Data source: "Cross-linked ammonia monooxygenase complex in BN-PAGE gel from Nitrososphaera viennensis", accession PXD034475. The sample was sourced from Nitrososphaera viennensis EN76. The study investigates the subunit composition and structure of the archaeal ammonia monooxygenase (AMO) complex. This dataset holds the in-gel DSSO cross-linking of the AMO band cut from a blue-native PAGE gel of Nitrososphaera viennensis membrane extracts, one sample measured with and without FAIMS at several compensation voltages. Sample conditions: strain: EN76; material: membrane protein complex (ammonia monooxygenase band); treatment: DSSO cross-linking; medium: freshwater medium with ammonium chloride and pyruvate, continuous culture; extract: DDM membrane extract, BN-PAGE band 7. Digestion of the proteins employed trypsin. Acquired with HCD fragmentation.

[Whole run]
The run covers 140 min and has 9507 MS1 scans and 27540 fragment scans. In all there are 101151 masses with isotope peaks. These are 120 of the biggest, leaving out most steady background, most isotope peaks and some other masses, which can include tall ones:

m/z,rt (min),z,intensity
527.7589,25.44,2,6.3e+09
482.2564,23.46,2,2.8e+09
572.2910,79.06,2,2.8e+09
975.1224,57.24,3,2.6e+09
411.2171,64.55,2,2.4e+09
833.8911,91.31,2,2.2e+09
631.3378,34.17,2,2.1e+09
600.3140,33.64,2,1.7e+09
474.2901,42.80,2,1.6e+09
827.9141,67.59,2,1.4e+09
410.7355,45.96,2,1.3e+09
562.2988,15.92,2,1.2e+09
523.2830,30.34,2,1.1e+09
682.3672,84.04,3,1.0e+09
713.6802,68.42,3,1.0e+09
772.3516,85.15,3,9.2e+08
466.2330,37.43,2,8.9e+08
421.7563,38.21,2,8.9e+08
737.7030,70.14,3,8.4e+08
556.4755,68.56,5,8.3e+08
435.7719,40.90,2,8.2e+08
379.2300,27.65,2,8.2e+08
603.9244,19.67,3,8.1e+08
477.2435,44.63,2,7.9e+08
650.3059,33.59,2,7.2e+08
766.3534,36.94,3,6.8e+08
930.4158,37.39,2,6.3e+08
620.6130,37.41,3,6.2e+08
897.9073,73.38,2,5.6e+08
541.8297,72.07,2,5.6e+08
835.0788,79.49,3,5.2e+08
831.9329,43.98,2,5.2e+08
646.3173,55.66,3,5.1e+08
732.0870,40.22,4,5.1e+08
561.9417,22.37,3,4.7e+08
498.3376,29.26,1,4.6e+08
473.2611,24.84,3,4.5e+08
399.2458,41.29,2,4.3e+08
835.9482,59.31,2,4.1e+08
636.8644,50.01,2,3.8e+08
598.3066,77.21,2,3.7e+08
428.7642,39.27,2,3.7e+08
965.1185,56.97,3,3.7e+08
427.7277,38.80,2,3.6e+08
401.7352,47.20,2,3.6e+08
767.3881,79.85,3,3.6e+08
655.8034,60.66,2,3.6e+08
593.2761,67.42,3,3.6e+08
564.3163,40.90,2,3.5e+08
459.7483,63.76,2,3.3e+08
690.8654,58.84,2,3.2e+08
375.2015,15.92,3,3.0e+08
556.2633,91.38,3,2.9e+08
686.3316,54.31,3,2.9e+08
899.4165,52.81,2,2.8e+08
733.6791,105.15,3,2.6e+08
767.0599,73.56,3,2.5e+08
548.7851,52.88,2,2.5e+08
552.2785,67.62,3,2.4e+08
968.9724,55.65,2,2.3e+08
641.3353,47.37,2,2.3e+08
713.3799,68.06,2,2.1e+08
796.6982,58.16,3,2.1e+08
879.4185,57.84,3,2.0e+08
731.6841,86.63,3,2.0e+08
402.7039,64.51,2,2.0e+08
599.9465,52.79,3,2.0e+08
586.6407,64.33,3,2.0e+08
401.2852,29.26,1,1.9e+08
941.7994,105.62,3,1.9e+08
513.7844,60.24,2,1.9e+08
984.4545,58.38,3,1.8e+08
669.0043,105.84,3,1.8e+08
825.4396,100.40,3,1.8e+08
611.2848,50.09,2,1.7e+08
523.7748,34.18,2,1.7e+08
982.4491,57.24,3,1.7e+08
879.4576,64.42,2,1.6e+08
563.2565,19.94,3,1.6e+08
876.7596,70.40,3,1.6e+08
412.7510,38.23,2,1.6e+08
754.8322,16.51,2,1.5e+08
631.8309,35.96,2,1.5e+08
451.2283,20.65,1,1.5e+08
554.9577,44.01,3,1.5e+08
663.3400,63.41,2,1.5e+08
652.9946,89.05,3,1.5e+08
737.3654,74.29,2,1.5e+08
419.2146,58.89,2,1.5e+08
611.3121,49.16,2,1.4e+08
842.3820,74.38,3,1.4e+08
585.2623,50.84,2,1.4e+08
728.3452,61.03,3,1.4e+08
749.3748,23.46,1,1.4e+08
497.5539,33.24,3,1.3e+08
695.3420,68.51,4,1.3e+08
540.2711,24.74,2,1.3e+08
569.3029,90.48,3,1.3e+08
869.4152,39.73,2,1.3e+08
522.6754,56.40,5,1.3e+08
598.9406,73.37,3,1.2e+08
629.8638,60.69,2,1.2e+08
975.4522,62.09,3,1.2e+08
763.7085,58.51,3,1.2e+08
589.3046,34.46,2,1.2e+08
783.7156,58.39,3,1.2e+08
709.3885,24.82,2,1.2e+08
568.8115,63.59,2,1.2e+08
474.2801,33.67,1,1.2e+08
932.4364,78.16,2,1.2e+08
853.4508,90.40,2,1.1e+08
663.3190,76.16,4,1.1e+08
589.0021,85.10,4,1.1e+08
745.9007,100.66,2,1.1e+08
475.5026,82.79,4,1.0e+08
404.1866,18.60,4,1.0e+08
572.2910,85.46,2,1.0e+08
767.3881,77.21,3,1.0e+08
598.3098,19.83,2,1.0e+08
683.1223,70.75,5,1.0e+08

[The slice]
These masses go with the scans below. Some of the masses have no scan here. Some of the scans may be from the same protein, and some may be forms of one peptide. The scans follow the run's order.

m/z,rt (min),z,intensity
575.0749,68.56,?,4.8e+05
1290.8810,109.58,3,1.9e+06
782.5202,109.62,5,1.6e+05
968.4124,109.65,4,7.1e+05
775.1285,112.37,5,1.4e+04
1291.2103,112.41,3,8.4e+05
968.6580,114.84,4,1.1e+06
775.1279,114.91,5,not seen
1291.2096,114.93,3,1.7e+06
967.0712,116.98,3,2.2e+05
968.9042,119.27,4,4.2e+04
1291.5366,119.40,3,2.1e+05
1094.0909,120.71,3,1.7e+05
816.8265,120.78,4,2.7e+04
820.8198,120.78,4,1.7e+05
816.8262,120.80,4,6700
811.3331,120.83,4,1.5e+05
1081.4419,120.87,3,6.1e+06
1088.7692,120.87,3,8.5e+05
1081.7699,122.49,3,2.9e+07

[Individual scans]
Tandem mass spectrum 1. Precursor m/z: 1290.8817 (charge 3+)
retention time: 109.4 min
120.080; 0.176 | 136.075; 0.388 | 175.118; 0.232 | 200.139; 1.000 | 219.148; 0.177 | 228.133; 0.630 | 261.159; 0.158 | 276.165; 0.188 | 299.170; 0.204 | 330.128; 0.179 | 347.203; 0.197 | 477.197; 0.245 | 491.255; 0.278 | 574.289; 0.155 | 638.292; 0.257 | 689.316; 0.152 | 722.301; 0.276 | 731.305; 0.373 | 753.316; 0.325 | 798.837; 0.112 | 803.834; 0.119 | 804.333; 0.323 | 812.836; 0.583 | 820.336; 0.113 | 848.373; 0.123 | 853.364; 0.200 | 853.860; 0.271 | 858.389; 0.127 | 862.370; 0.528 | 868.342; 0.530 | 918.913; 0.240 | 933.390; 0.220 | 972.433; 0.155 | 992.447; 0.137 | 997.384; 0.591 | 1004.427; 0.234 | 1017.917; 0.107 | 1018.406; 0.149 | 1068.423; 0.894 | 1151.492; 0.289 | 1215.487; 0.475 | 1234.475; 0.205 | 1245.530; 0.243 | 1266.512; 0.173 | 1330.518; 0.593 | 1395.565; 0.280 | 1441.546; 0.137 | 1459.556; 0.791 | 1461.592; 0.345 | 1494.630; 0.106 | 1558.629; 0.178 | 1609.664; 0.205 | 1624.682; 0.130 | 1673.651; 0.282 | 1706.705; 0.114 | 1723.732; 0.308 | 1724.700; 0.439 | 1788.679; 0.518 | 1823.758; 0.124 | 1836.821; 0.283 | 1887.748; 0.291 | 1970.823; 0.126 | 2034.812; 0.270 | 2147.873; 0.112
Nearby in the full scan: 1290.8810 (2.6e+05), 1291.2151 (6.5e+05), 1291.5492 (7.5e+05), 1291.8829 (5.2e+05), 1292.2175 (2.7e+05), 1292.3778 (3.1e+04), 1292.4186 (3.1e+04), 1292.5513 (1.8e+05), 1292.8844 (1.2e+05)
Peak identities: 175.118 -> y1+ +R | 276.165 -> y2+ +T | 347.203 -> y3+ +A | 491.255 -> y5+ +GS | 638.292 -> y6+ +M(+15.99) | 753.316 -> y7+ +D | 868.342 -> y8+ +D | 997.384 -> y9+ +E | 1068.423 -> y10+ +A | 1215.487 -> y11+ +F | 1330.518 -> y12+ +D | 1459.556 -> y13+ +E | 1558.629 -> y14+ +V | 1673.651 -> y15+ +D | 1788.679 -> y16+ +D | 1887.748 -> y17+ +V | 2034.812 -> y18+ +F | 1017.917 -> y18++ | 228.133 -> b2+ +NI | 299.170 -> b3+ +A | 858.389 -> b8+ | 972.433 -> b9+ +N | 1245.530 -> b12+ +GTD | 1461.592 -> b14+ +SE | 731.305 -> b14++ | 812.836 -> b15++ +Y | 1723.732 -> b16+ +V | 862.370 -> b16++ | 1836.821 -> b17+ +I | 918.913 -> b17++ | 992.447 -> b18++ +F | 574.289 -> y6-CH4SO+ | 689.316 -> y7-CH4SO+ | 933.390 -> y9-CH4SO+ | 1004.427 -> y10-CH4SO+ | 1151.492 -> y11-CH4SO+ | 1266.512 -> y12-CH4SO+ | 1395.565 -> y13-CH4SO+ | 1441.546 -> y13-H2O+ | 1494.630 -> y14-CH4SO+ | 1609.664 -> y15-CH4SO+ | 1823.758 -> y17-CH4SO+ | 1970.823 -> y18-CH4SO+ | 722.301 -> b14-H2O++ | 803.834 -> b15-H2O++ | 1706.705 -> b16-NH3+ | 853.364 -> b16-H2O++ | 853.860 -> b16-NH3++ | 200.139 -> a2+ | 261.159 -> int IF | 330.128 -> int VDD | 477.197 -> int FVDD | 120.080 -> immonium F | 136.075 -> immonium Y
Suggested sequence: NIADSKNDNGTDSEYVIFVDDVEDFAEDDM(+15.99)GSATR (secure)

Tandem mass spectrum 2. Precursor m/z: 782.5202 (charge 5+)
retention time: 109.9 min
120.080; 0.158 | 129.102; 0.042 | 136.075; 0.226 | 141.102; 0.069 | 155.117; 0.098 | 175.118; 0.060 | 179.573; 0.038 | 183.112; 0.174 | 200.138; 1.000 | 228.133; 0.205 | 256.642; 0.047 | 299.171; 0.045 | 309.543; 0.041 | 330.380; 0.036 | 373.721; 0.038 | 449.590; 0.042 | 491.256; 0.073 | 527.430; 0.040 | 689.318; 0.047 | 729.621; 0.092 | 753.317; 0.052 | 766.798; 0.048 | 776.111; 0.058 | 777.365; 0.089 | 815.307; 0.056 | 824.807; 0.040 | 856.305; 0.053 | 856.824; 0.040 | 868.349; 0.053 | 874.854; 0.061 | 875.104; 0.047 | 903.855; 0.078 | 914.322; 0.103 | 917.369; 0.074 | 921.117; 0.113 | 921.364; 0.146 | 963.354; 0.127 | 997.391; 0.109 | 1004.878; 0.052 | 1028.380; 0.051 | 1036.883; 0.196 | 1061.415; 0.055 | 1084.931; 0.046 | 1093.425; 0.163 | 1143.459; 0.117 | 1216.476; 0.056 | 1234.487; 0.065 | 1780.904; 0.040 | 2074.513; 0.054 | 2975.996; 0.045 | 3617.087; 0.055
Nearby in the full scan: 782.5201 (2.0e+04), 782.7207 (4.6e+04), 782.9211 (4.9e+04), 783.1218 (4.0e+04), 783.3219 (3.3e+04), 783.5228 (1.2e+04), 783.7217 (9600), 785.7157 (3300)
Peak identities: 175.118 -> y1+ +R | 491.256 -> y5+ | 753.317 -> y7+ +DM(+15.99) | 868.349 -> y8+ +D | 997.391 -> y9+ +E | 856.305 -> y15++ | 963.354 -> y17++ +VD | 1036.883 -> y18++ +F | 1093.425 -> y19++ +I | 228.133 -> b2+ +NI | 299.171 -> b3+ +A | 689.318 -> y7-CH4SO+ | 1028.380 -> y18-NH3++ | 200.138 -> a2+ | 120.080 -> immonium F | 136.075 -> immonium Y
Suggested sequence: NIADSKNDNGTDSEYVIFVDDVEDFAEDDM(+15.99)GSATR with a calcium ion in place of two protons (+37.947 Da) (unlocalised) (uncertain)

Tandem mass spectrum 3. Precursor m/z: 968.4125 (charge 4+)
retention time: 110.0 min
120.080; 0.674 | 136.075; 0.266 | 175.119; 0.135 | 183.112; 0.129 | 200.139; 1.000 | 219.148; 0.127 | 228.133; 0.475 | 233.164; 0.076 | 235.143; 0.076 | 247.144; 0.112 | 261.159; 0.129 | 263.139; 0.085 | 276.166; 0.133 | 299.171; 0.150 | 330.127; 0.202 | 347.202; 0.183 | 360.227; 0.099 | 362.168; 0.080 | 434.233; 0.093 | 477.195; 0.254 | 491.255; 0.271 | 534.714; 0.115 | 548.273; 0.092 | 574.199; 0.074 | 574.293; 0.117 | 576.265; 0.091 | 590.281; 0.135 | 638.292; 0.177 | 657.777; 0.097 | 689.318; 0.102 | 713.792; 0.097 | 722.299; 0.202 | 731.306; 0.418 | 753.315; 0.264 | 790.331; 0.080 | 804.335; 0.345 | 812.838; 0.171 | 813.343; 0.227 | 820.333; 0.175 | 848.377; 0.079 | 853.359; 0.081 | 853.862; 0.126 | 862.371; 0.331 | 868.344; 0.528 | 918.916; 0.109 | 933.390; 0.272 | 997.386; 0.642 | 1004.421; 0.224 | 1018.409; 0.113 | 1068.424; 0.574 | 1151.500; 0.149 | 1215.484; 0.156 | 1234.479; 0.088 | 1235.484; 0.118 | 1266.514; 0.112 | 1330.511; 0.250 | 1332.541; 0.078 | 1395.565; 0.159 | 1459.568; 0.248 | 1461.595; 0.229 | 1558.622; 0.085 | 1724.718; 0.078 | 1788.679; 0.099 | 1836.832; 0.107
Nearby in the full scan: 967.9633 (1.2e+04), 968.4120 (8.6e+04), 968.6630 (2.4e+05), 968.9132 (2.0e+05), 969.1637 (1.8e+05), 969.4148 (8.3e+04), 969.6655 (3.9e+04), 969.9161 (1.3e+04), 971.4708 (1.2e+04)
Same neutral mass as scan 1, at another charge. Recurring here: scan 1's y8+, y9+, y10+, y11+, y12+, y13+, y14+ and y16+.
Peak identities: 175.119 -> y1+ +R | 276.166 -> y2+ +T | 347.202 -> y3+ +A | 434.233 -> y4+ +S | 491.255 -> y5+ +G | 638.292 -> y6+ +M(+15.99) | 753.315 -> y7+ +D | 868.344 -> y8+ +D | 997.386 -> y9+ +E | 1068.424 -> y10+ +A | 534.714 -> y10++ | 1215.484 -> y11+ +F | 1330.511 -> y12+ +D | 1459.568 -> y13+ +E | 1558.622 -> y14+ +V | 1788.679 -> y16+ +DD | 228.133 -> b2+ +NI | 299.171 -> b3+ +A | 1461.595 -> b14+ | 731.306 -> b14++ | 812.838 -> b15++ +Y | 862.371 -> b16++ +V | 1836.832 -> b17+ +I | 918.916 -> b17++ | 574.293 -> y6-CH4SO+ | 689.318 -> y7-CH4SO+ | 933.390 -> y9-CH4SO+ | 1004.421 -> y10-CH4SO+ | 1151.500 -> y11-CH4SO+ | 1266.514 -> y12-CH4SO+ | 1395.565 -> y13-CH4SO+ | 657.777 -> b13-H2O++ | 722.299 -> b14-H2O++ | 853.359 -> b16-H2O++ | 853.862 -> b16-NH3++ | 200.139 -> a2+ | 219.148 -> int FV-CO | 233.164 -> int IF-CO | 235.143 -> int YV-CO | 247.144 -> int FV | 261.159 -> int IF | 263.139 -> int YV | 330.127 -> int VDD | 360.227 -> int VIF | 362.168 -> int FVD | 477.195 -> int FVDD | 120.080 -> immonium F | 136.075 -> immonium Y | 813.343 -> b15++ iso1
Suggested sequence: NIADSKNDNGTDSEYVIFVDDVEDFAEDDM(+15.99)GSATR (secure)

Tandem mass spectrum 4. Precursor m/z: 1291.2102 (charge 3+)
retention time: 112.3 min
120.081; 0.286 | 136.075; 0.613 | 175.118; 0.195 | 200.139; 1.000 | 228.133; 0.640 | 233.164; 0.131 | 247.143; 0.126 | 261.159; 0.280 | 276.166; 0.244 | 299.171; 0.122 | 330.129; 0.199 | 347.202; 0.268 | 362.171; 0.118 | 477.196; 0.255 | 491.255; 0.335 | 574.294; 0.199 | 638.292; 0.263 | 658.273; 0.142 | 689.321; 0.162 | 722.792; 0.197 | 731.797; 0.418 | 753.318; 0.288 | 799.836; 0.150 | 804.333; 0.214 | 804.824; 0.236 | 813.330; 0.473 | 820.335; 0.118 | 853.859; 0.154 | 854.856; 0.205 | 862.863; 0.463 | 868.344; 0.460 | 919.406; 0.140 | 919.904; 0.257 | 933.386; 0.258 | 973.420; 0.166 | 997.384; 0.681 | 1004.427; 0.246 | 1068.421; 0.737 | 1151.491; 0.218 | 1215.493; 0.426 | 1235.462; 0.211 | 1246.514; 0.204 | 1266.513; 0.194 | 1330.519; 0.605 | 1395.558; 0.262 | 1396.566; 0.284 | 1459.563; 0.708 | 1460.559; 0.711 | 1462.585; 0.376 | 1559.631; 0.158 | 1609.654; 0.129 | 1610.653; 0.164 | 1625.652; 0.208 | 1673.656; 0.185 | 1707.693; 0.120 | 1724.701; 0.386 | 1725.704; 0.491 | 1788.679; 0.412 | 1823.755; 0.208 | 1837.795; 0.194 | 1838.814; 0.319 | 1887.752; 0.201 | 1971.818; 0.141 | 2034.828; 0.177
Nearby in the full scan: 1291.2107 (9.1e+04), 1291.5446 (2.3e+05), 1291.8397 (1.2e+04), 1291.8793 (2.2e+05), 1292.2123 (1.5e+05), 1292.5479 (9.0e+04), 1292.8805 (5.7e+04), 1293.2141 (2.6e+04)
Relative to scan 1, the neutral mass is about 0.99 Da heavier. The peaks in common include that scan's y10+, y11+, y12+, y13+, y15+, y16+, y17+ and y18+. Moved by the same mass, divided by the ion's charge: scan 1's b9+ to 973.420, b12+ to 1246.514, b14+ to 1462.585, b14++ to 731.797, b15++ to 813.330.
Peak identities: 175.118 -> y1+ +R | 276.166 -> y2+ +T | 347.202 -> y3+ +A | 491.255 -> y5+ +GS | 638.292 -> y6+ +M(+15.99) | 753.318 -> y7+ +D | 868.344 -> y8+ +D | 997.384 -> y9+ +E | 1068.421 -> y10+ +A | 1215.493 -> y11+ +F | 1330.519 -> y12+ +D | 1459.563 -> y13+ +E | 1673.656 -> y15+ +DV | 1788.679 -> y16+ +D | 1887.752 -> y17+ +V | 2034.828 -> y18+ +F | 228.133 -> b2+ +NI | 299.171 -> b3+ +A | 973.420 -> b9+ | 1246.514 -> b12+ +GTD | 1462.585 -> b14+ +SE | 731.797 -> b14++ | 1625.652 -> b15+ +Y | 813.330 -> b15++ | 862.863 -> b16++ +V | 1837.795 -> b17+ +I | 919.406 -> b17++ | 574.294 -> y6-CH4SO+ | 689.321 -> y7-CH4SO+ | 933.386 -> y9-CH4SO+ | 1004.427 -> y10-CH4SO+ | 1151.491 -> y11-CH4SO+ | 1266.513 -> y12-CH4SO+ | 1395.558 -> y13-CH4SO+ | 1609.654 -> y15-CH4SO+ | 1823.755 -> y17-CH4SO+ | 658.273 -> b13-H2O++ | 722.792 -> b14-H2O++ | 1707.693 -> b16-NH3+ | 853.859 -> b16-H2O++ | 200.139 -> a2+ | 233.164 -> int IF-CO | 247.143 -> int FV | 261.159 -> int IF | 330.129 -> int VDD | 362.171 -> int FVD | 477.196 -> int FVDD | 120.081 -> immonium F | 136.075 -> immonium Y | 919.904 -> b17++ iso1 | 1396.566 -> y13-CH4SO+ iso1 | 1460.559 -> y13+ iso1 | 1610.653 -> y15-CH4SO+ iso1 | 1838.814 -> b17+ iso1
Suggested sequence: NIADSKNDN(+0.98)GTDSEYVIFVDDVEDFAEDDM(+15.99)GSATR (probable); or NIADSKN(+0.98)DNGTDSEYVIFVDDVEDFAEDDM(+15.99)GSATR (outside chance)
Positional isomers that this scan does not fully resolve.

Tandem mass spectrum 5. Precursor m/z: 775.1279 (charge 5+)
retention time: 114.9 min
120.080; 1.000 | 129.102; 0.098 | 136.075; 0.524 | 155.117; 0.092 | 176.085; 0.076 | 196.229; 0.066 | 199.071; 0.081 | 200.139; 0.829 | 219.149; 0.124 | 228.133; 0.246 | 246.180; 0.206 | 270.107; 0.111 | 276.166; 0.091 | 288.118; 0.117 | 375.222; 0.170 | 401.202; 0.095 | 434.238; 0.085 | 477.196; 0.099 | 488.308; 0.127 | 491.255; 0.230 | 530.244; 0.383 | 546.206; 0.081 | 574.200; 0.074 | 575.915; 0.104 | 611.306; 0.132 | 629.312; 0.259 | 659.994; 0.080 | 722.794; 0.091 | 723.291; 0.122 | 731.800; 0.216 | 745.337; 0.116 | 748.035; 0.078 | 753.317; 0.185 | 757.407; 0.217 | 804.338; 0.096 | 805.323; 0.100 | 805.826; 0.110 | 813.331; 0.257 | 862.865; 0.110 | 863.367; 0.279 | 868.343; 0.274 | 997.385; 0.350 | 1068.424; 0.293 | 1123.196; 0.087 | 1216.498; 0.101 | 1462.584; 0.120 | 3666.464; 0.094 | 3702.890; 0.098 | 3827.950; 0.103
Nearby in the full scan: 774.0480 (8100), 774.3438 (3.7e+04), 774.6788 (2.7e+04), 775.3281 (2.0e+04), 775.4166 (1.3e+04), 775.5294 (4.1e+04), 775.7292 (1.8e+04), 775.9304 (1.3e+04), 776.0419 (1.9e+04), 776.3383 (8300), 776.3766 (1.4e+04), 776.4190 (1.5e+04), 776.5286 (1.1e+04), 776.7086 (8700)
Same neutral mass as scan 4, in a different charge state, but 3 min later. Shared peaks include that scan's b15++, b16++, y2+, y5+, y7+, y8+, y9+ and y10+.
Peak identities: 276.166 -> y2+ +TR | 434.238 -> y4+ +SA | 491.255 -> y5+ +G | 753.317 -> y7+ +DM(+15.99) | 868.343 -> y8+ +D | 997.385 -> y9+ +E | 1068.424 -> y10+ +A | 228.133 -> b2+ +NI | 1462.584 -> b14+ | 731.800 -> b14++ | 813.331 -> b15++ +Y | 862.865 -> b16++ +V | 722.794 -> b14-H2O++ | 723.291 -> b14-NH3++ | 200.139 -> a2+ | 477.196 -> int FVDD | 120.080 -> immonium F | 136.075 -> immonium Y
Suggested sequence: NIADSKNDN(+0.98)GTDSEYVIFVDDVEDFAEDDM(+15.99)GSATR (favoured); or NIADSKN(+0.98)DNGTDSEYVIFVDDVEDFAEDDM(+15.99)GSATR (outside chance)
Positional isomers that this scan does not fully resolve.

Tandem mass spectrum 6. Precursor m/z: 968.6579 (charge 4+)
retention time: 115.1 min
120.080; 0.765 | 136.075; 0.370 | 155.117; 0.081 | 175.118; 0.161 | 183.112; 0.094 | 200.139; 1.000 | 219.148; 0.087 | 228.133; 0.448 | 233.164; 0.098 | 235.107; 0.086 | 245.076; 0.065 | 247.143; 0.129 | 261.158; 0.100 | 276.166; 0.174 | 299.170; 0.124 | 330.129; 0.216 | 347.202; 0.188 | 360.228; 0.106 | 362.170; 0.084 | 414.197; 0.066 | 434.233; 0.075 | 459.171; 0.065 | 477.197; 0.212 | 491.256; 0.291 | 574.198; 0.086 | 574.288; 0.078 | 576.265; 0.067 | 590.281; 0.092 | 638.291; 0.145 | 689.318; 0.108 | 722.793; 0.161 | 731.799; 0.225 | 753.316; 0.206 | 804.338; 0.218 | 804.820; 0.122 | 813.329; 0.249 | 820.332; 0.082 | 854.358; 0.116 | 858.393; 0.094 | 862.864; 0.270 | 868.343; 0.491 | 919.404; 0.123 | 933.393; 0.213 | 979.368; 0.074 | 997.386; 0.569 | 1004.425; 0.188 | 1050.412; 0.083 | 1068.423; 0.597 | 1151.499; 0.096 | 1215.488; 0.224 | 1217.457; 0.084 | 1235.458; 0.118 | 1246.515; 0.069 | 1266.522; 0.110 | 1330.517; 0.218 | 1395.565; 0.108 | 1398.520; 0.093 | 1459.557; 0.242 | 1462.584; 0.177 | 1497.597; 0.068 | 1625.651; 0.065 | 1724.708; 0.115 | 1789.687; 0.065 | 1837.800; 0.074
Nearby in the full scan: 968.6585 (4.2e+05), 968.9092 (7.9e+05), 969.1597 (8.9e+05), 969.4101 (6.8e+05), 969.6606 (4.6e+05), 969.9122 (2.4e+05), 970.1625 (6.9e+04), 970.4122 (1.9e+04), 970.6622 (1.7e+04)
Same neutral mass as scan 4, in a different charge state, but 3 min later. Recurring here: scan 4's y6+, y7+, y8+, y9+, y10+, y11+, y12+ and y13+.
Peak identities: 175.118 -> y1+ +R | 276.166 -> y2+ +T | 347.202 -> y3+ +A | 434.233 -> y4+ +S | 491.256 -> y5+ +G | 638.291 -> y6+ +M(+15.99) | 753.316 -> y7+ +D | 868.343 -> y8+ +D | 997.386 -> y9+ +E | 1068.423 -> y10+ +A | 1215.488 -> y11+ +F | 1330.517 -> y12+ +D | 1459.557 -> y13+ +E | 228.133 -> b2+ +NI | 299.170 -> b3+ +A | 414.197 -> b4+ +D | 858.393 -> b8+ | 1246.515 -> b12+ | 1462.584 -> b14+ +SE | 731.799 -> b14++ | 1625.651 -> b15+ +Y | 813.329 -> b15++ | 1724.708 -> b16+ +V | 862.864 -> b16++ | 1837.800 -> b17+ +I | 919.404 -> b17++ | 574.288 -> y6-CH4SO+ | 689.318 -> y7-CH4SO+ | 933.393 -> y9-CH4SO+ | 979.368 -> y9-H2O+ | 1004.425 -> y10-CH4SO+ | 1050.412 -> y10-H2O+ | 1151.499 -> y11-CH4SO+ | 1266.522 -> y12-CH4SO+ | 1395.565 -> y13-CH4SO+ | 722.793 -> b14-H2O++ | 804.820 -> b15-NH3++ | 854.358 -> b16-NH3++ | 200.139 -> a2+ | 219.148 -> int FV-CO | 233.164 -> int IF-CO | 245.076 -> int ED | 247.143 -> int FV | 261.158 -> int IF | 330.129 -> int VDD | 360.228 -> int VIF | 362.170 -> int FVD | 459.171 -> int DDVE | 477.197 -> int FVDD | 120.080 -> immonium F | 136.075 -> immonium Y
Suggested sequence: NIADSKNDN(+0.98)GTDSEYVIFVDDVEDFAEDDM(+15.99)GSATR (probable)

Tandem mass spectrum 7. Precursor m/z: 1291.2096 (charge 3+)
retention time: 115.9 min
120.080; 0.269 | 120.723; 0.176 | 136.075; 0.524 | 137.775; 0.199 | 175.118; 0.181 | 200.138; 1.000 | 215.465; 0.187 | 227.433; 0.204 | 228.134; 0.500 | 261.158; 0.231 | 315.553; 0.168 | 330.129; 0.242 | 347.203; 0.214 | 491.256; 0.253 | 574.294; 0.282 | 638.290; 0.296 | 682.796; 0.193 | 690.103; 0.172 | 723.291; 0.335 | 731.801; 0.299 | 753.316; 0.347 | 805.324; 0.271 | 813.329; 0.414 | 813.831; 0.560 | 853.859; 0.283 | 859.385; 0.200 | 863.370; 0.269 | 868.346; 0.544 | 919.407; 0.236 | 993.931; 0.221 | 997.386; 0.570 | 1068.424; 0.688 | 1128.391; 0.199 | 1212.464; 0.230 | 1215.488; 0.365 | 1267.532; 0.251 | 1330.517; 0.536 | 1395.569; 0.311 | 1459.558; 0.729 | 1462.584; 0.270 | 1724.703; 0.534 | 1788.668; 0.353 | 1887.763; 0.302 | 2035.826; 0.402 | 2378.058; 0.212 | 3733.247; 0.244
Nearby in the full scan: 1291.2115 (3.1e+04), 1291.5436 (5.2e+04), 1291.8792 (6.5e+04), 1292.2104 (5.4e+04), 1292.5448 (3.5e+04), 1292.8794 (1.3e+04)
The same precursor as scan 4, but 4 min later. A modification may sit on another residue here, which would move the fragments between the two sites. Recurring here: scan 4's y8+, y9+, y10+, y11+, y12+, y13+, y16+ and y17+.
Peak identities: 175.118 -> y1+ +R | 347.203 -> y3+ +AT | 491.256 -> y5+ +GS | 638.290 -> y6+ +M(+15.99) | 753.316 -> y7+ +D | 868.346 -> y8+ +D | 997.386 -> y9+ +E | 1068.424 -> y10+ +A | 1215.488 -> y11+ +F | 1330.517 -> y12+ +D | 1459.558 -> y13+ +E | 1788.668 -> y16+ +DDV | 1887.763 -> y17+ +V | 228.134 -> b2+ +NI | 859.385 -> b8+ | 1462.584 -> b14+ | 731.801 -> b14++ | 813.329 -> b15++ +Y | 1724.703 -> b16+ +V | 919.407 -> b17++ +I | 574.294 -> y6-CH4SO+ | 1395.569 -> y13-CH4SO+ | 723.291 -> b14-NH3++ | 853.859 -> b16-H2O++ | 200.138 -> a2+ | 261.158 -> int IF | 330.129 -> int VDD | 120.080 -> immonium F | 136.075 -> immonium Y | 813.831 -> b15++ iso1
Suggested sequence: NIADSKN(+0.98)DNGTDSEYVIFVDDVEDFAEDDM(+15.99)GSATR (uncertain); or NIADSKNDN(+0.98)GTDSEYVIFVDDVEDFAEDDM(+15.99)GSATR (outside chance)
Positional isomers that this scan does not fully resolve.

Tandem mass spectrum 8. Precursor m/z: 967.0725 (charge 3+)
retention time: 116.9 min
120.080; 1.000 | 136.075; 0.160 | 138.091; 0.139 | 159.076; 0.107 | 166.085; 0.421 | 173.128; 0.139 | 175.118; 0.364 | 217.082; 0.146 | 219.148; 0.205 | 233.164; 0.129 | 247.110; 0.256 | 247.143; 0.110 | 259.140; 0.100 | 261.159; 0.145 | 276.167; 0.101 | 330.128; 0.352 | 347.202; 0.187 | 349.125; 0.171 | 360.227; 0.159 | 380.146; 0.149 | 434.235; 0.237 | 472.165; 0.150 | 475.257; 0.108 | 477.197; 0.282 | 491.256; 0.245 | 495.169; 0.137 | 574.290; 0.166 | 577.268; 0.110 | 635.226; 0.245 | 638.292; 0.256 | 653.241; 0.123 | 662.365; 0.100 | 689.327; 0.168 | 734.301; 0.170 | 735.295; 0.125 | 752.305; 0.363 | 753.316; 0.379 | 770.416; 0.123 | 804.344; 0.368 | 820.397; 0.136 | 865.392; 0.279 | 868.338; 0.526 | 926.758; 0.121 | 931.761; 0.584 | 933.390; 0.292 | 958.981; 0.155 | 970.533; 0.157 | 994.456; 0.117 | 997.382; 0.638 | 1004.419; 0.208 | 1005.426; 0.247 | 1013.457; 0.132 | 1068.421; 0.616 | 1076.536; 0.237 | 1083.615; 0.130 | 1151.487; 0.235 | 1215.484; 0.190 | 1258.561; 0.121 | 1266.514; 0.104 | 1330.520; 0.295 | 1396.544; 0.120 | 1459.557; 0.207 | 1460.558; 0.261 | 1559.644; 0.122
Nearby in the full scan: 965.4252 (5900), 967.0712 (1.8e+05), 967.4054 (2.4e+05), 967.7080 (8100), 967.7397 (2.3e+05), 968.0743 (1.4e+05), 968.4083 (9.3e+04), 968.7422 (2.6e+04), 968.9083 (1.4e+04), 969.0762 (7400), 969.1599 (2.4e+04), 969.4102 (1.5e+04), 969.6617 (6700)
Against scan 3, the neutral mass is about 971.43 Da lighter. The peaks in common include that scan's y6+, y7+, y8+, y9+, y10+, y11+, y12+ and y13+. Moved by the same mass: that scan's b17+ to 865.392 (b8+ here).
Peak identities: 175.118 -> y1+ +R | 276.167 -> y2+ +T | 347.202 -> y3+ +A | 434.235 -> y4+ +S | 491.256 -> y5+ +G | 638.292 -> y6+ +M(+15.99) | 753.316 -> y7+ +D | 868.338 -> y8+ +D | 997.382 -> y9+ +E | 1068.421 -> y10+ +A | 1215.484 -> y11+ +F | 1330.520 -> y12+ +D | 1459.557 -> y13+ +E | 159.076 -> b2+ +GT | 653.241 -> b6+ | 752.305 -> b7+ +V | 865.392 -> b8+ +I | 259.140 -> y2-NH3+ | 574.290 -> y6-CH4SO+ | 804.344 -> y8-CH4SO+ | 933.390 -> y9-CH4SO+ | 1004.419 -> y10-CH4SO+ | 1151.487 -> y11-CH4SO+ | 1266.514 -> y12-CH4SO+ | 472.165 -> b5-H2O+ | 635.226 -> b6-H2O+ | 734.301 -> b7-H2O+ | 994.456 -> b9-H2O+ | 217.082 -> int TD | 219.148 -> int FV-CO | 233.164 -> int IF-CO | 247.143 -> int FV | 261.159 -> int IF | 330.128 -> int VDD | 360.227 -> int VIF | 380.146 -> int SEY | 477.197 -> int FVDD | 495.169 -> int DSEY | 120.080 -> immonium F | 136.075 -> immonium Y | 1005.426 -> y10-CH4SO+ iso1 | 1460.558 -> y13+ iso1
Suggested sequence: GTDSEYVIFVDDVEDFAEDDM(+15.99)GSATR (secure)

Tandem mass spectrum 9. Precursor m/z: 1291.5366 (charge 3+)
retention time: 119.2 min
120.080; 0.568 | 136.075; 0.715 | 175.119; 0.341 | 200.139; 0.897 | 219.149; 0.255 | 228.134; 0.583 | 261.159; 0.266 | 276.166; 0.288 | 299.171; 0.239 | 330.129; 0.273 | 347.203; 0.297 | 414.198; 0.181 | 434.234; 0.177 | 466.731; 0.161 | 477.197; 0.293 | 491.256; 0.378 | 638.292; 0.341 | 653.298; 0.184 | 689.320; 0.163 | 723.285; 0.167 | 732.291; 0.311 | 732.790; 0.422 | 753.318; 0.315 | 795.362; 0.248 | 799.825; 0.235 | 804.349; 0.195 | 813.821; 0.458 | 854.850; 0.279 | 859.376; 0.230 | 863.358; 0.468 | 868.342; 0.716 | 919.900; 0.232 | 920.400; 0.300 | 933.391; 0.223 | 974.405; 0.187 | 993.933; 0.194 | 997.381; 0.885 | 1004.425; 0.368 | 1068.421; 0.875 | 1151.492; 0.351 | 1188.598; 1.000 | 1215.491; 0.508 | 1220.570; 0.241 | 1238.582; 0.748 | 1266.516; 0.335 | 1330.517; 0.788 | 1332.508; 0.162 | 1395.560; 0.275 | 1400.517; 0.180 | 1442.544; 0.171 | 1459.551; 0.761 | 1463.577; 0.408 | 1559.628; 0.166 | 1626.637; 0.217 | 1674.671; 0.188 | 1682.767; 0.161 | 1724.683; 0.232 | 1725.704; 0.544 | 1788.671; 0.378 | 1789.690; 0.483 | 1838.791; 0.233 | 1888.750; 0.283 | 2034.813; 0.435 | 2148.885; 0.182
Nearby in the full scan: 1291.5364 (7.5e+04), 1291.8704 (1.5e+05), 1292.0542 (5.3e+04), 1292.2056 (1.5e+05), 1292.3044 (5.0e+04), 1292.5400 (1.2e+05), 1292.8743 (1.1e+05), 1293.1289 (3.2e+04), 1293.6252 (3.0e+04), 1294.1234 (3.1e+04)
Compared with scan 4, this peptide measures about 0.98 Da heavier. Shared peaks include that scan's y8+, y9+, y10+, y11+, y12+, y13+, y16+ and y18+. Shifted by that mass, divided by the ion's charge: scan 4's b9+ to 974.405, b14+ to 1463.577, b14++ to 732.291, b15+ to 1626.637, b15++ to 813.821.
Peak identities: 175.119 -> y1+ +R | 276.166 -> y2+ +T | 347.203 -> y3+ +A | 434.234 -> y4+ +S | 491.256 -> y5+ +G | 638.292 -> y6+ +M(+15.99) | 753.318 -> y7+ +D | 868.342 -> y8+ +D | 997.381 -> y9+ +E | 1068.421 -> y10+ +A | 1215.491 -> y11+ +F | 1330.517 -> y12+ +D | 1459.551 -> y13+ +E | 1788.671 -> y16+ +DDV | 2034.813 -> y18+ +FV | 228.134 -> b2+ +NI | 299.171 -> b3+ +A | 414.198 -> b4+ +D | 859.376 -> b8+ | 974.405 -> b9+ +N(+0.98) | 1463.577 -> b14+ | 732.291 -> b14++ | 1626.637 -> b15+ +Y | 813.821 -> b15++ | 1725.704 -> b16+ +V | 863.358 -> b16++ | 1838.791 -> b17+ +I | 919.900 -> b17++ | 689.320 -> y7-CH4SO+ | 804.349 -> y8-CH4SO+ | 933.391 -> y9-CH4SO+ | 1004.425 -> y10-CH4SO+ | 1151.492 -> y11-CH4SO+ | 1266.516 -> y12-CH4SO+ | 1395.560 -> y13-CH4SO+ | 1442.544 -> y13-NH3+ | 1724.683 -> y16-CH4SO+ | 723.285 -> b14-H2O++ | 854.850 -> b16-NH3++ | 200.139 -> a2+ | 261.159 -> int IF | 330.129 -> int VDD | 477.197 -> int FVDD | 120.080 -> immonium F | 136.075 -> immonium Y | 732.790 -> b14++ iso1 | 920.400 -> b17++ iso1
Suggested sequence: NIADSKN(+0.98)DN(+0.98)GTDSEYVIFVDDVEDFAEDDM(+15.99)GSATR (probable)

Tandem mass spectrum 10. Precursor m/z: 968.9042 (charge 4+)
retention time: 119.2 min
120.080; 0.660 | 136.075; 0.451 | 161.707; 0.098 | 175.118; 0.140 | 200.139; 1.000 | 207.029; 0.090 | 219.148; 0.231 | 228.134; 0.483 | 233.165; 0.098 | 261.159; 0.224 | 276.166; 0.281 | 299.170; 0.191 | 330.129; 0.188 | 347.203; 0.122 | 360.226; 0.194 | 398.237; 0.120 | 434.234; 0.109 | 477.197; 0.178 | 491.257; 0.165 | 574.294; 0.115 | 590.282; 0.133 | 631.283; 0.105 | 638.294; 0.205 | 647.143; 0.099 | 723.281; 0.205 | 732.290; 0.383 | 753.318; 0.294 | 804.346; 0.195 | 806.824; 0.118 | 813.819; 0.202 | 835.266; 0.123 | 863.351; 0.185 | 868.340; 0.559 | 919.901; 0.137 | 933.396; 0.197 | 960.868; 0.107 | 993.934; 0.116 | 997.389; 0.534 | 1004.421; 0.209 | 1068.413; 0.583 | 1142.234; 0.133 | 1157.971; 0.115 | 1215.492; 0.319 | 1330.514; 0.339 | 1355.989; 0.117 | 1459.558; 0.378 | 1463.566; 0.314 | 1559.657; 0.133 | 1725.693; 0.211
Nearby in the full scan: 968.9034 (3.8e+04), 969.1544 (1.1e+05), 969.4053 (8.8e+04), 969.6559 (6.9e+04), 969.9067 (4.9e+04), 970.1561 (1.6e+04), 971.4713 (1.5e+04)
The same neutral mass as scan 9, in a different charge state and at about the same time. Shared peaks include scan 9's y6+, y7+, y8+, y9+, y10+, y11+, y12+ and y13+.
Peak identities: 175.118 -> y1+ +R | 276.166 -> y2+ +T | 347.203 -> y3+ +A | 434.234 -> y4+ +S | 491.257 -> y5+ +G | 638.294 -> y6+ +M(+15.99) | 753.318 -> y7+ +D | 868.340 -> y8+ +D | 997.389 -> y9+ +E | 1068.413 -> y10+ +A | 1215.492 -> y11+ +F | 1330.514 -> y12+ +D | 1459.558 -> y13+ +E | 228.134 -> b2+ +NI | 299.170 -> b3+ +A | 1463.566 -> b14+ | 732.290 -> b14++ | 813.819 -> b15++ +Y | 1725.693 -> b16+ +V | 863.351 -> b16++ | 919.901 -> b17++ +I | 574.294 -> y6-CH4SO+ | 804.346 -> y8-CH4SO+ | 1004.421 -> y10-CH4SO+ | 723.281 -> b14-H2O++ | 200.139 -> a2+ | 233.165 -> int IF-CO | 261.159 -> int IF | 330.129 -> int VDD | 360.226 -> int VIF | 477.197 -> int FVDD | 120.080 -> immonium F | 136.075 -> immonium Y
Suggested sequence: NIADSKN(+0.98)DN(+0.98)GTDSEYVIFVDDVEDFAEDDM(+15.99)GSATR (probable)

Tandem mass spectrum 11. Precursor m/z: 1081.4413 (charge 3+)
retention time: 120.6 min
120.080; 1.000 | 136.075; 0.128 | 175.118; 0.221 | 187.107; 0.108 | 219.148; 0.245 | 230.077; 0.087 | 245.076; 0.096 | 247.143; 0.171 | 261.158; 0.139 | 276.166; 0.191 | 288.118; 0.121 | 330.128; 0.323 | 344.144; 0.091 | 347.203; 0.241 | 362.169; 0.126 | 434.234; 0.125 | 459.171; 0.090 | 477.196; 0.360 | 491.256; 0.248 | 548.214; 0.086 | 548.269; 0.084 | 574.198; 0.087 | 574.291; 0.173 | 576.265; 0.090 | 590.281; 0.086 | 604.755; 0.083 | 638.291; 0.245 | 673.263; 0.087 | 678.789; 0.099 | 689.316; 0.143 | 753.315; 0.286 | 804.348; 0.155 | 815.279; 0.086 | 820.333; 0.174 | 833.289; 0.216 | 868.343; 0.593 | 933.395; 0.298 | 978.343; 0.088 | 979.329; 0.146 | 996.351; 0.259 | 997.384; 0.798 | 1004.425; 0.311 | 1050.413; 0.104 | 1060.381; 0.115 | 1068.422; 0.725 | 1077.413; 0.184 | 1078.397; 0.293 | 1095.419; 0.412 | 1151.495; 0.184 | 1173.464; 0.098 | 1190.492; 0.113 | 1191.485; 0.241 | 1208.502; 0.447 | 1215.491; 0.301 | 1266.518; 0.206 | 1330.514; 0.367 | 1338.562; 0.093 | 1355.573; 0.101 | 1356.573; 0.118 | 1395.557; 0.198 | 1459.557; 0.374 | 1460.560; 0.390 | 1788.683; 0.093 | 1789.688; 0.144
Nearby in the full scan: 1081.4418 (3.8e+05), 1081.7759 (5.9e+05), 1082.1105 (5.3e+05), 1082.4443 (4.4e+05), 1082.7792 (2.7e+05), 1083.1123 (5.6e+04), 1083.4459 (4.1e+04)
Compared with scan 8, this peptide measures about 343.11 Da heavier. Recurring here: scan 8's y6+, y7+, y8+, y9+, y10+, y11+, y12+ and y13+. Shifted by that mass: that scan's b6+ to 996.351 (b9+ here), b7+ to 1095.419 (b10+ here), b8+ to 1208.502 (b11+ here).
Peak identities: 175.118 -> y1+ +R | 276.166 -> y2+ +T | 347.203 -> y3+ +A | 434.234 -> y4+ +S | 491.256 -> y5+ +G | 638.291 -> y6+ +M(+15.99) | 753.315 -> y7+ +D | 868.343 -> y8+ +D | 997.384 -> y9+ +E | 1068.422 -> y10+ +A | 1215.491 -> y11+ +F | 1330.514 -> y12+ +D | 1459.557 -> y13+ +E | 1788.683 -> y16+ +DDV | 230.077 -> b2+ +ND | 833.289 -> b8+ | 996.351 -> b9+ +Y | 1095.419 -> b10+ +V | 1208.502 -> b11+ +I | 1355.573 -> b12+ +F | 574.291 -> y6-CH4SO+ | 689.316 -> y7-CH4SO+ | 804.348 -> y8-CH4SO+ | 1004.425 -> y10-CH4SO+ | 1050.413 -> y10-H2O+ | 1151.495 -> y11-CH4SO+ | 1266.518 -> y12-CH4SO+ | 1395.557 -> y13-CH4SO+ | 815.279 -> b8-H2O+ | 978.343 -> b9-H2O+ | 979.329 -> b9-NH3+ | 1077.413 -> b10-H2O+ | 1078.397 -> b10-NH3+ | 1190.492 -> b11-H2O+ | 1191.485 -> b11-NH3+ | 219.148 -> int FV-CO | 245.076 -> int ED | 247.143 -> int FV | 261.158 -> int IF | 330.128 -> int VDD | 344.144 -> int DVE | 362.169 -> int FVD | 459.171 -> int DDVE | 477.196 -> int FVDD | 120.080 -> immonium F | 136.075 -> immonium Y | 1356.573 -> b12+ iso1 | 1460.560 -> y13+ iso1 | 1789.688 -> y16+ iso1
Suggested sequence: NDNGTDSEYVIFVDDVEDFAEDDM(+15.99)GSATR (secure)

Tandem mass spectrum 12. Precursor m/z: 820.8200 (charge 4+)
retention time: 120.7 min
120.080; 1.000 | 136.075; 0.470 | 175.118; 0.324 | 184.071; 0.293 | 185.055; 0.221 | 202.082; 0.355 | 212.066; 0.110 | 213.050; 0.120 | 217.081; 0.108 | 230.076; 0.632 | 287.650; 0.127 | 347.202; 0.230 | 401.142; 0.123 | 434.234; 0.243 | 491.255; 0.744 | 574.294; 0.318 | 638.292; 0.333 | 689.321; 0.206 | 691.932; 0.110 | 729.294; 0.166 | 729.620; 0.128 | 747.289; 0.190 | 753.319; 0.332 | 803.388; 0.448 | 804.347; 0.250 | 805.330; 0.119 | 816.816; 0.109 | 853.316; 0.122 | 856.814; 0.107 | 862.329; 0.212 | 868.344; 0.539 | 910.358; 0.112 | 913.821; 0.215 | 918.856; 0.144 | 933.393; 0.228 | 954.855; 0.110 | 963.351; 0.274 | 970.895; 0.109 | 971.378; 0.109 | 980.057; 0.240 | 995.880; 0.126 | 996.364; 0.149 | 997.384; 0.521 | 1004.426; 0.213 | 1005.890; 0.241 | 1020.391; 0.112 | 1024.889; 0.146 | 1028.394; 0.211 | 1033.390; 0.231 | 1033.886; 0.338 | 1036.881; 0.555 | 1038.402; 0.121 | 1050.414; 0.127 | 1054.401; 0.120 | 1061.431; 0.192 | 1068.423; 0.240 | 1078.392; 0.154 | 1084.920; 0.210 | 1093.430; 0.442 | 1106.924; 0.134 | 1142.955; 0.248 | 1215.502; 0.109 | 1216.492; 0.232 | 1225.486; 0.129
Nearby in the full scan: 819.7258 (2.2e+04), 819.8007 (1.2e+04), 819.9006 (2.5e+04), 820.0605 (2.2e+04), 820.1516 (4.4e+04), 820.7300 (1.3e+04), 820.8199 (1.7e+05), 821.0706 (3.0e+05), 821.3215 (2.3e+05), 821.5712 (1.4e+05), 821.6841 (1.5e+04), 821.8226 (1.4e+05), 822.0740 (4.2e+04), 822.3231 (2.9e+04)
Compared with scan 11, this peptide measures about 37.95 Da heavier. Recurring here: that scan's y4+, y5+, y6+, y7+, y8+, y9+, y10+ and y11+.
Peak identities: 175.118 -> y1+ +R | 347.202 -> y3+ +AT | 434.234 -> y4+ +S | 491.255 -> y5+ +G | 638.292 -> y6+ +M(+15.99) | 753.319 -> y7+ +D | 868.344 -> y8+ +D | 997.384 -> y9+ +E | 1068.423 -> y10+ +A | 1215.502 -> y11+ +F | 913.821 -> y16++ | 963.351 -> y17++ +V | 1036.881 -> y18++ +F | 1093.430 -> y19++ +I | 1142.955 -> y20++ +V | 230.076 -> b2+ +ND | 401.142 -> b4+ +NG | 574.294 -> y6-CH4SO+ | 689.321 -> y7-CH4SO+ | 804.347 -> y8-CH4SO+ | 933.393 -> y9-CH4SO+ | 1004.426 -> y10-CH4SO+ | 1050.414 -> y10-H2O+ | 1061.431 -> y19-CH4SO++ | 1084.920 -> y19-NH3++ | 212.066 -> b2-H2O+ | 213.050 -> b2-NH3+ | 1078.392 -> b10-NH3+ | 202.082 -> a2+ | 217.081 -> int TD | 120.080 -> immonium F | 136.075 -> immonium Y
Suggested sequence: NDNGTDSEYVIFVDDVEDFAEDDM(+15.99)GSATR + a calcium ion in place of two protons (+37.947 Da) (site open) (probable)

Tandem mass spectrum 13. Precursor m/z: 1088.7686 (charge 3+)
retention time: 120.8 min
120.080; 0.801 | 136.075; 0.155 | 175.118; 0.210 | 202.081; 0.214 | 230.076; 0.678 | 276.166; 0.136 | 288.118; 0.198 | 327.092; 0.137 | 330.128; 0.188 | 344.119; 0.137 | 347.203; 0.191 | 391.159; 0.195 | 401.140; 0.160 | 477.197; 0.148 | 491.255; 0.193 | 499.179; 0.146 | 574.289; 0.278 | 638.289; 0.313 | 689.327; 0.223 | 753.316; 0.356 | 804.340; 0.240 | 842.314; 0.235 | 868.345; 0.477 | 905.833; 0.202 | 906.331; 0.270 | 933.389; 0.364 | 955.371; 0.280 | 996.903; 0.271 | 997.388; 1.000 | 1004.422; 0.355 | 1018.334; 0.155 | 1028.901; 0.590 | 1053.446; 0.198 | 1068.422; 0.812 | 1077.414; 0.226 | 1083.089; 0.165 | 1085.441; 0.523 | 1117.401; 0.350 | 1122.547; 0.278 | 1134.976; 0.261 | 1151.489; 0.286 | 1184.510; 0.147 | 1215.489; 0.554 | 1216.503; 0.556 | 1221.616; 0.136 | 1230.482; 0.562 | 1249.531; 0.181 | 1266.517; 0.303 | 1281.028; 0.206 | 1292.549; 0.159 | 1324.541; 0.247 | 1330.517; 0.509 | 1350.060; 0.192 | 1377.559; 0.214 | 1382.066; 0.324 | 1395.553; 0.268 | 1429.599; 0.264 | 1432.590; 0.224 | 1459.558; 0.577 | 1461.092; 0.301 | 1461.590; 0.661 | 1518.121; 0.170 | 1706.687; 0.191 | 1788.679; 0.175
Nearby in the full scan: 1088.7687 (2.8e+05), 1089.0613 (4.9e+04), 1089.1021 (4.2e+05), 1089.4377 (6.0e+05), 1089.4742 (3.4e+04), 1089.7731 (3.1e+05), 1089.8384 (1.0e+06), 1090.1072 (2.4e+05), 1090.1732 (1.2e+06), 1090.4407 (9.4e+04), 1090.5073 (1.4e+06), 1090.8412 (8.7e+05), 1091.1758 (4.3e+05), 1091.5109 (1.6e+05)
Compared with scan 11, the neutral mass is about 21.98 Da heavier. The peaks in common include that scan's y6+, y7+, y8+, y9+, y10+, y11+, y12+ and y13+.
Peak identities: 175.118 -> y1+ +R | 276.166 -> y2+ +T | 347.203 -> y3+ +A | 491.255 -> y5+ +GS | 638.289 -> y6+ +M(+15.99) | 753.316 -> y7+ +D | 868.345 -> y8+ +D | 997.388 -> y9+ +E | 1068.422 -> y10+ +A | 1215.489 -> y11+ +F | 1330.517 -> y12+ +D | 1459.558 -> y13+ +E | 905.833 -> y16++ +D(+21.98)DV | 955.371 -> y17++ +V | 1028.901 -> y18++ +F | 1085.441 -> y19++ +I | 1134.976 -> y20++ +V | 1216.503 -> y21++ +Y | 1281.028 -> y22++ +E | 1324.541 -> y23++ +S | 1382.066 -> y24++ +D | 1432.590 -> y25++ +T | 1461.092 -> y26++ +G | 1518.121 -> y27++ +N | 230.076 -> b2+ +ND | 344.119 -> b3+ +N | 401.140 -> b4+ +G | 1706.687 -> b15+ | 574.289 -> y6-CH4SO+ | 804.340 -> y8-CH4SO+ | 933.389 -> y9-CH4SO+ | 1004.422 -> y10-CH4SO+ | 1151.489 -> y11-CH4SO+ | 1266.517 -> y12-CH4SO+ | 1395.553 -> y13-CH4SO+ | 996.903 -> y18-CH4SO++ | 1053.446 -> y19-CH4SO++ | 1184.510 -> y21-CH4SO++ | 1292.549 -> y23-CH4SO++ | 1350.060 -> y24-CH4SO++ | 327.092 -> b3-NH3+ | 1077.414 -> b10-H2O+ | 202.081 -> a2+ | 1083.089 -> p-NH3+++ | 499.179 -> int FVD(+21.98)D | 120.080 -> immonium F | 136.075 -> immonium Y | 906.331 -> y16++ iso1 | 1461.590 -> y26++ iso1
Suggested sequence: NDNGTDSEYVIFVDDVEDFAEDDM(+15.99)GSATR with a sodium ion in place of a proton (+21.982 Da); the site is not settled (probable)

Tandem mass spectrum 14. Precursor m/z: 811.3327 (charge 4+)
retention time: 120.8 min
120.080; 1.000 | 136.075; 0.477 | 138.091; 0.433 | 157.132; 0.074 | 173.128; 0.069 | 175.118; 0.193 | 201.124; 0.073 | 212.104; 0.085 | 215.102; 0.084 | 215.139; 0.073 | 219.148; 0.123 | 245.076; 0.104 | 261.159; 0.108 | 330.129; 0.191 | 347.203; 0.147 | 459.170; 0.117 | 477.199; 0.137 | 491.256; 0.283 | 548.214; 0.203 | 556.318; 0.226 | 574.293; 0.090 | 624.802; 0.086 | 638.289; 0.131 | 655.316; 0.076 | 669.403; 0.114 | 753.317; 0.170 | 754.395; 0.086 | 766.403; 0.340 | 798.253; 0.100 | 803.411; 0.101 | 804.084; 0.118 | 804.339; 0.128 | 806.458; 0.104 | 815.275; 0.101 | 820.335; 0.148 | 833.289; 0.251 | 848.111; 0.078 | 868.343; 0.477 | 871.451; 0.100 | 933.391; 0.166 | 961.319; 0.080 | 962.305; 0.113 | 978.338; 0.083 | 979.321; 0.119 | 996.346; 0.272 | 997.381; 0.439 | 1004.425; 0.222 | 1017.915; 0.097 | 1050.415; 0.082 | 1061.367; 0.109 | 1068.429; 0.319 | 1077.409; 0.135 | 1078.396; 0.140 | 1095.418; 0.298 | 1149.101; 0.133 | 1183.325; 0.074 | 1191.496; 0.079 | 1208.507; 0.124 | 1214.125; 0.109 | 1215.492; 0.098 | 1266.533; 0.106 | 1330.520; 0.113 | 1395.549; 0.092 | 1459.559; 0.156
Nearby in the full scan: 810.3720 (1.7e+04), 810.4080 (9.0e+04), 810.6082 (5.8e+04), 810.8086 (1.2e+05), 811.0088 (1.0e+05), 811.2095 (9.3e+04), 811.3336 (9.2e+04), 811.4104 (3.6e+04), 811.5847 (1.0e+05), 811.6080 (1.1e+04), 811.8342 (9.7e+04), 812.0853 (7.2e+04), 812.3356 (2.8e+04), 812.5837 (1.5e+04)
The same neutral mass as scan 11, in a different charge state and at about the same time. The peaks in common include that scan's y6+, y7+, y8+, y9+, y10+, y11+, y12+ and y13+.
Peak identities: 175.118 -> y1+ +R | 347.203 -> y3+ +AT | 491.256 -> y5+ +GS | 638.289 -> y6+ +M(+15.99) | 753.317 -> y7+ +D | 868.343 -> y8+ +D | 997.381 -> y9+ +E | 1068.429 -> y10+ +A | 1215.492 -> y11+ +F | 1330.520 -> y12+ +D | 1459.559 -> y13+ +E | 1017.915 -> y18++ | 833.289 -> b8+ | 996.346 -> b9+ +Y | 1095.418 -> b10+ +V | 1208.507 -> b11+ +I | 574.293 -> y6-CH4SO+ | 933.391 -> y9-CH4SO+ | 1004.425 -> y10-CH4SO+ | 1050.415 -> y10-H2O+ | 815.275 -> b8-H2O+ | 978.338 -> b9-H2O+ | 979.321 -> b9-NH3+ | 1077.409 -> b10-H2O+ | 1078.396 -> b10-NH3+ | 215.102 -> int VD | 245.076 -> int ED | 261.159 -> int IF | 330.129 -> int VDD | 459.170 -> int DDVE | 477.199 -> int FVDD | 120.080 -> immonium F | 136.075 -> immonium Y
Suggested sequence: NDNGTDSEYVIFVDDVEDFAEDDM(+15.99)GSATR (secure)

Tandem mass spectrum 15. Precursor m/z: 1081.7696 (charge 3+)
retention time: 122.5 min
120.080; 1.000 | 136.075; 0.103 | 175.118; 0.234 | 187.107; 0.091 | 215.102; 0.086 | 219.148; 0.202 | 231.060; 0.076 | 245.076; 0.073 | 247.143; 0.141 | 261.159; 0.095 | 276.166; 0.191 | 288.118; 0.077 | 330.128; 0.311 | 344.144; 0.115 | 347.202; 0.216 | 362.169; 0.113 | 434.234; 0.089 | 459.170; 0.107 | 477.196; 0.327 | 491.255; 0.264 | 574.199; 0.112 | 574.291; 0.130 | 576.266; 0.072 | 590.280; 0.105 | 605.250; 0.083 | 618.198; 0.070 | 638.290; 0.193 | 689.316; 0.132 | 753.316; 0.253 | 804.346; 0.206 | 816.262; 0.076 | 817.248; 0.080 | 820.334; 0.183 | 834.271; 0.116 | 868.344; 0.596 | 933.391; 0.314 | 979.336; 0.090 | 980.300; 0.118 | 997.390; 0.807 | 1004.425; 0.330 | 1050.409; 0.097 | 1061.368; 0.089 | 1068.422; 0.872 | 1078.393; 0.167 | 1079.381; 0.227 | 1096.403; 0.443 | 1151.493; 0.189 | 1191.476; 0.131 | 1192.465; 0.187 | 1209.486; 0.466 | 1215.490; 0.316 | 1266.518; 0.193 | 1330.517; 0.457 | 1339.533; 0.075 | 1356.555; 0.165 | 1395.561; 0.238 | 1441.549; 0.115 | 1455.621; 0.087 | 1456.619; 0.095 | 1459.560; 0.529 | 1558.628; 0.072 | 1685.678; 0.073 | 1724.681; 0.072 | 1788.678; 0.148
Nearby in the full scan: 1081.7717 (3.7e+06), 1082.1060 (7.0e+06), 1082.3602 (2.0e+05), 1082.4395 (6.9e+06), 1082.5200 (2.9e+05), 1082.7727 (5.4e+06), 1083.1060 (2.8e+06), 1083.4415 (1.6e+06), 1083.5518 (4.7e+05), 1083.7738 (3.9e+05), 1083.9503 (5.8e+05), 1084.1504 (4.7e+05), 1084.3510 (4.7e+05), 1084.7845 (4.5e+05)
Peak identities: 175.118 -> y1+ +R | 276.166 -> y2+ +T | 347.202 -> y3+ +A | 434.234 -> y4+ +S | 491.255 -> y5+ +G | 638.290 -> y6+ +M(+15.99) | 753.316 -> y7+ +D | 868.344 -> y8+ +D | 997.390 -> y9+ +E | 1068.422 -> y10+ +A | 1215.490 -> y11+ +F | 1330.517 -> y12+ +D | 1459.560 -> y13+ +E | 1558.628 -> y14+ +V | 1788.678 -> y16+ +DD | 618.198 -> b6+ | 834.271 -> b8+ +SE | 1096.403 -> b10+ +YV | 1209.486 -> b11+ +I | 1356.555 -> b12+ +F | 1455.621 -> b13+ +V | 1685.678 -> b15+ +DD | 574.291 -> y6-CH4SO+ | 689.316 -> y7-CH4SO+ | 804.346 -> y8-CH4SO+ | 933.391 -> y9-CH4SO+ | 1004.425 -> y10-CH4SO+ | 1050.409 -> y10-H2O+ | 1151.493 -> y11-CH4SO+ | 1266.518 -> y12-CH4SO+ | 1395.561 -> y13-CH4SO+ | 1441.549 -> y13-H2O+ | 1724.681 -> y16-CH4SO+ | 816.262 -> b8-H2O+ | 817.248 -> b8-NH3+ | 980.300 -> b9-NH3+ | 1078.393 -> b10-H2O+ | 1079.381 -> b10-NH3+ | 1191.476 -> b11-H2O+ | 1192.465 -> b11-NH3+ | 1339.533 -> b12-NH3+ | 187.107 -> int VD-CO | 215.102 -> int VD | 219.148 -> int FV-CO | 231.060 -> int DN(+0.98) | 245.076 -> int ED | 247.143 -> int FV | 261.159 -> int IF | 330.128 -> int VDD | 344.144 -> int DVE | 362.169 -> int FVD | 459.170 -> int DDVE | 477.196 -> int FVDD | 120.080 -> immonium F | 136.075 -> immonium Y | 1456.619 -> b13+ iso1
Suggested sequence: NDN(+0.98)GTDSEYVIFVDDVEDFAEDDM(+15.99)GSATR (uncertain); or N(+0.98)DNGTDSEYVIFVDDVEDFAEDDM(+15.99)GSATR (uncertain)
Positional isomers that this scan does not fully resolve.

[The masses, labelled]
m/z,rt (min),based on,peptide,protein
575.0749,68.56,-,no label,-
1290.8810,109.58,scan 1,NIADSKNDNGTDSEYVIFVDDVEDFAEDDM(+15.99)GSATR,PEFG-CTERM sorting domain-containing protein (A0A060HPV9)
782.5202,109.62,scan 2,"NIADSKNDNGTDSEYVIFVDDVEDFAEDDM(+15.99)GSATR, carrying a calcium ion in place of two protons (+37.947 Da) at an undetermined site (only a guess)","PEFG-CTERM sorting domain-containing protein (A0A060HPV9), if the peptide is right"
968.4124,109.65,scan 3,NIADSKNDNGTDSEYVIFVDDVEDFAEDDM(+15.99)GSATR,PEFG-CTERM sorting domain-containing protein (A0A060HPV9)
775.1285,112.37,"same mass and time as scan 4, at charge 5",NIADSKNDN(+0.98)GTDSEYVIFVDDVEDFAEDDM(+15.99)GSATR (site uncertain),PEFG-CTERM sorting domain-containing protein (A0A060HPV9)
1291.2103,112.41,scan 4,NIADSKNDN(+0.98)GTDSEYVIFVDDVEDFAEDDM(+15.99)GSATR (site uncertain),PEFG-CTERM sorting domain-containing protein (A0A060HPV9)
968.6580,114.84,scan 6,NIADSKNDN(+0.98)GTDSEYVIFVDDVEDFAEDDM(+15.99)GSATR,PEFG-CTERM sorting domain-containing protein (A0A060HPV9)
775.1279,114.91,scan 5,NIADSKNDN(+0.98)GTDSEYVIFVDDVEDFAEDDM(+15.99)GSATR (site uncertain),PEFG-CTERM sorting domain-containing protein (A0A060HPV9)
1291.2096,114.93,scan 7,NIADSKN(+0.98)DNGTDSEYVIFVDDVEDFAEDDM(+15.99)GSATR (site uncertain),PEFG-CTERM sorting domain-containing protein (A0A060HPV9)
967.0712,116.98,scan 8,GTDSEYVIFVDDVEDFAEDDM(+15.99)GSATR,PEFG-CTERM sorting domain-containing protein (A0A060HPV9)
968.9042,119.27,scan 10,NIADSKN(+0.98)DN(+0.98)GTDSEYVIFVDDVEDFAEDDM(+15.99)GSATR,PEFG-CTERM sorting domain-containing protein (A0A060HPV9)
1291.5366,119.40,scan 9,NIADSKN(+0.98)DN(+0.98)GTDSEYVIFVDDVEDFAEDDM(+15.99)GSATR,PEFG-CTERM sorting domain-containing protein (A0A060HPV9)
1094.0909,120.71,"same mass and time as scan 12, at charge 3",NDNGTDSEYVIFVDDVEDFAEDDM(+15.99)GSATR with a calcium ion in place of two protons (+37.947 Da) (unlocalised),PEFG-CTERM sorting domain-containing protein (A0A060HPV9)
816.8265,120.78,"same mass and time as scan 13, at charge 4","NDNGTDSEYVIFVDDVEDFAEDDM(+15.99)GSATR plus a sodium ion in place of a proton (+21.982 Da), site not determined",PEFG-CTERM sorting domain-containing protein (A0A060HPV9)
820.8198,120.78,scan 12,"NDNGTDSEYVIFVDDVEDFAEDDM(+15.99)GSATR and a calcium ion in place of two protons (+37.947 Da), position not fixed by the fragments",PEFG-CTERM sorting domain-containing protein (A0A060HPV9)
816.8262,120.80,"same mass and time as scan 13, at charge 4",NDNGTDSEYVIFVDDVEDFAEDDM(+15.99)GSATR + a sodium ion in place of a proton (+21.982 Da) (site open),PEFG-CTERM sorting domain-containing protein (A0A060HPV9)
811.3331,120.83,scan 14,NDNGTDSEYVIFVDDVEDFAEDDM(+15.99)GSATR,PEFG-CTERM sorting domain-containing protein (A0A060HPV9)
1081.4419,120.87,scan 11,NDNGTDSEYVIFVDDVEDFAEDDM(+15.99)GSATR,PEFG-CTERM sorting domain-containing protein (A0A060HPV9)
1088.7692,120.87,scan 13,NDNGTDSEYVIFVDDVEDFAEDDM(+15.99)GSATR with a sodium ion in place of a proton (+21.982 Da) (unlocalised),PEFG-CTERM sorting domain-containing protein (A0A060HPV9)
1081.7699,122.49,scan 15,NDN(+0.98)GTDSEYVIFVDDVEDFAEDDM(+15.99)GSATR (site uncertain),PEFG-CTERM sorting domain-containing protein (A0A060HPV9)

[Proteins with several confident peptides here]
- Scans 1, 3, 4, 5, 6, 7, 8, 9, 10, 11, 12, 13, 14 and 15: 3 peptides of PEFG-CTERM sorting domain-containing protein (NVIE_013530, A0A060HPV9). These scans cover residues 182-216 of its 271 residues. Scan 2 may belong here too.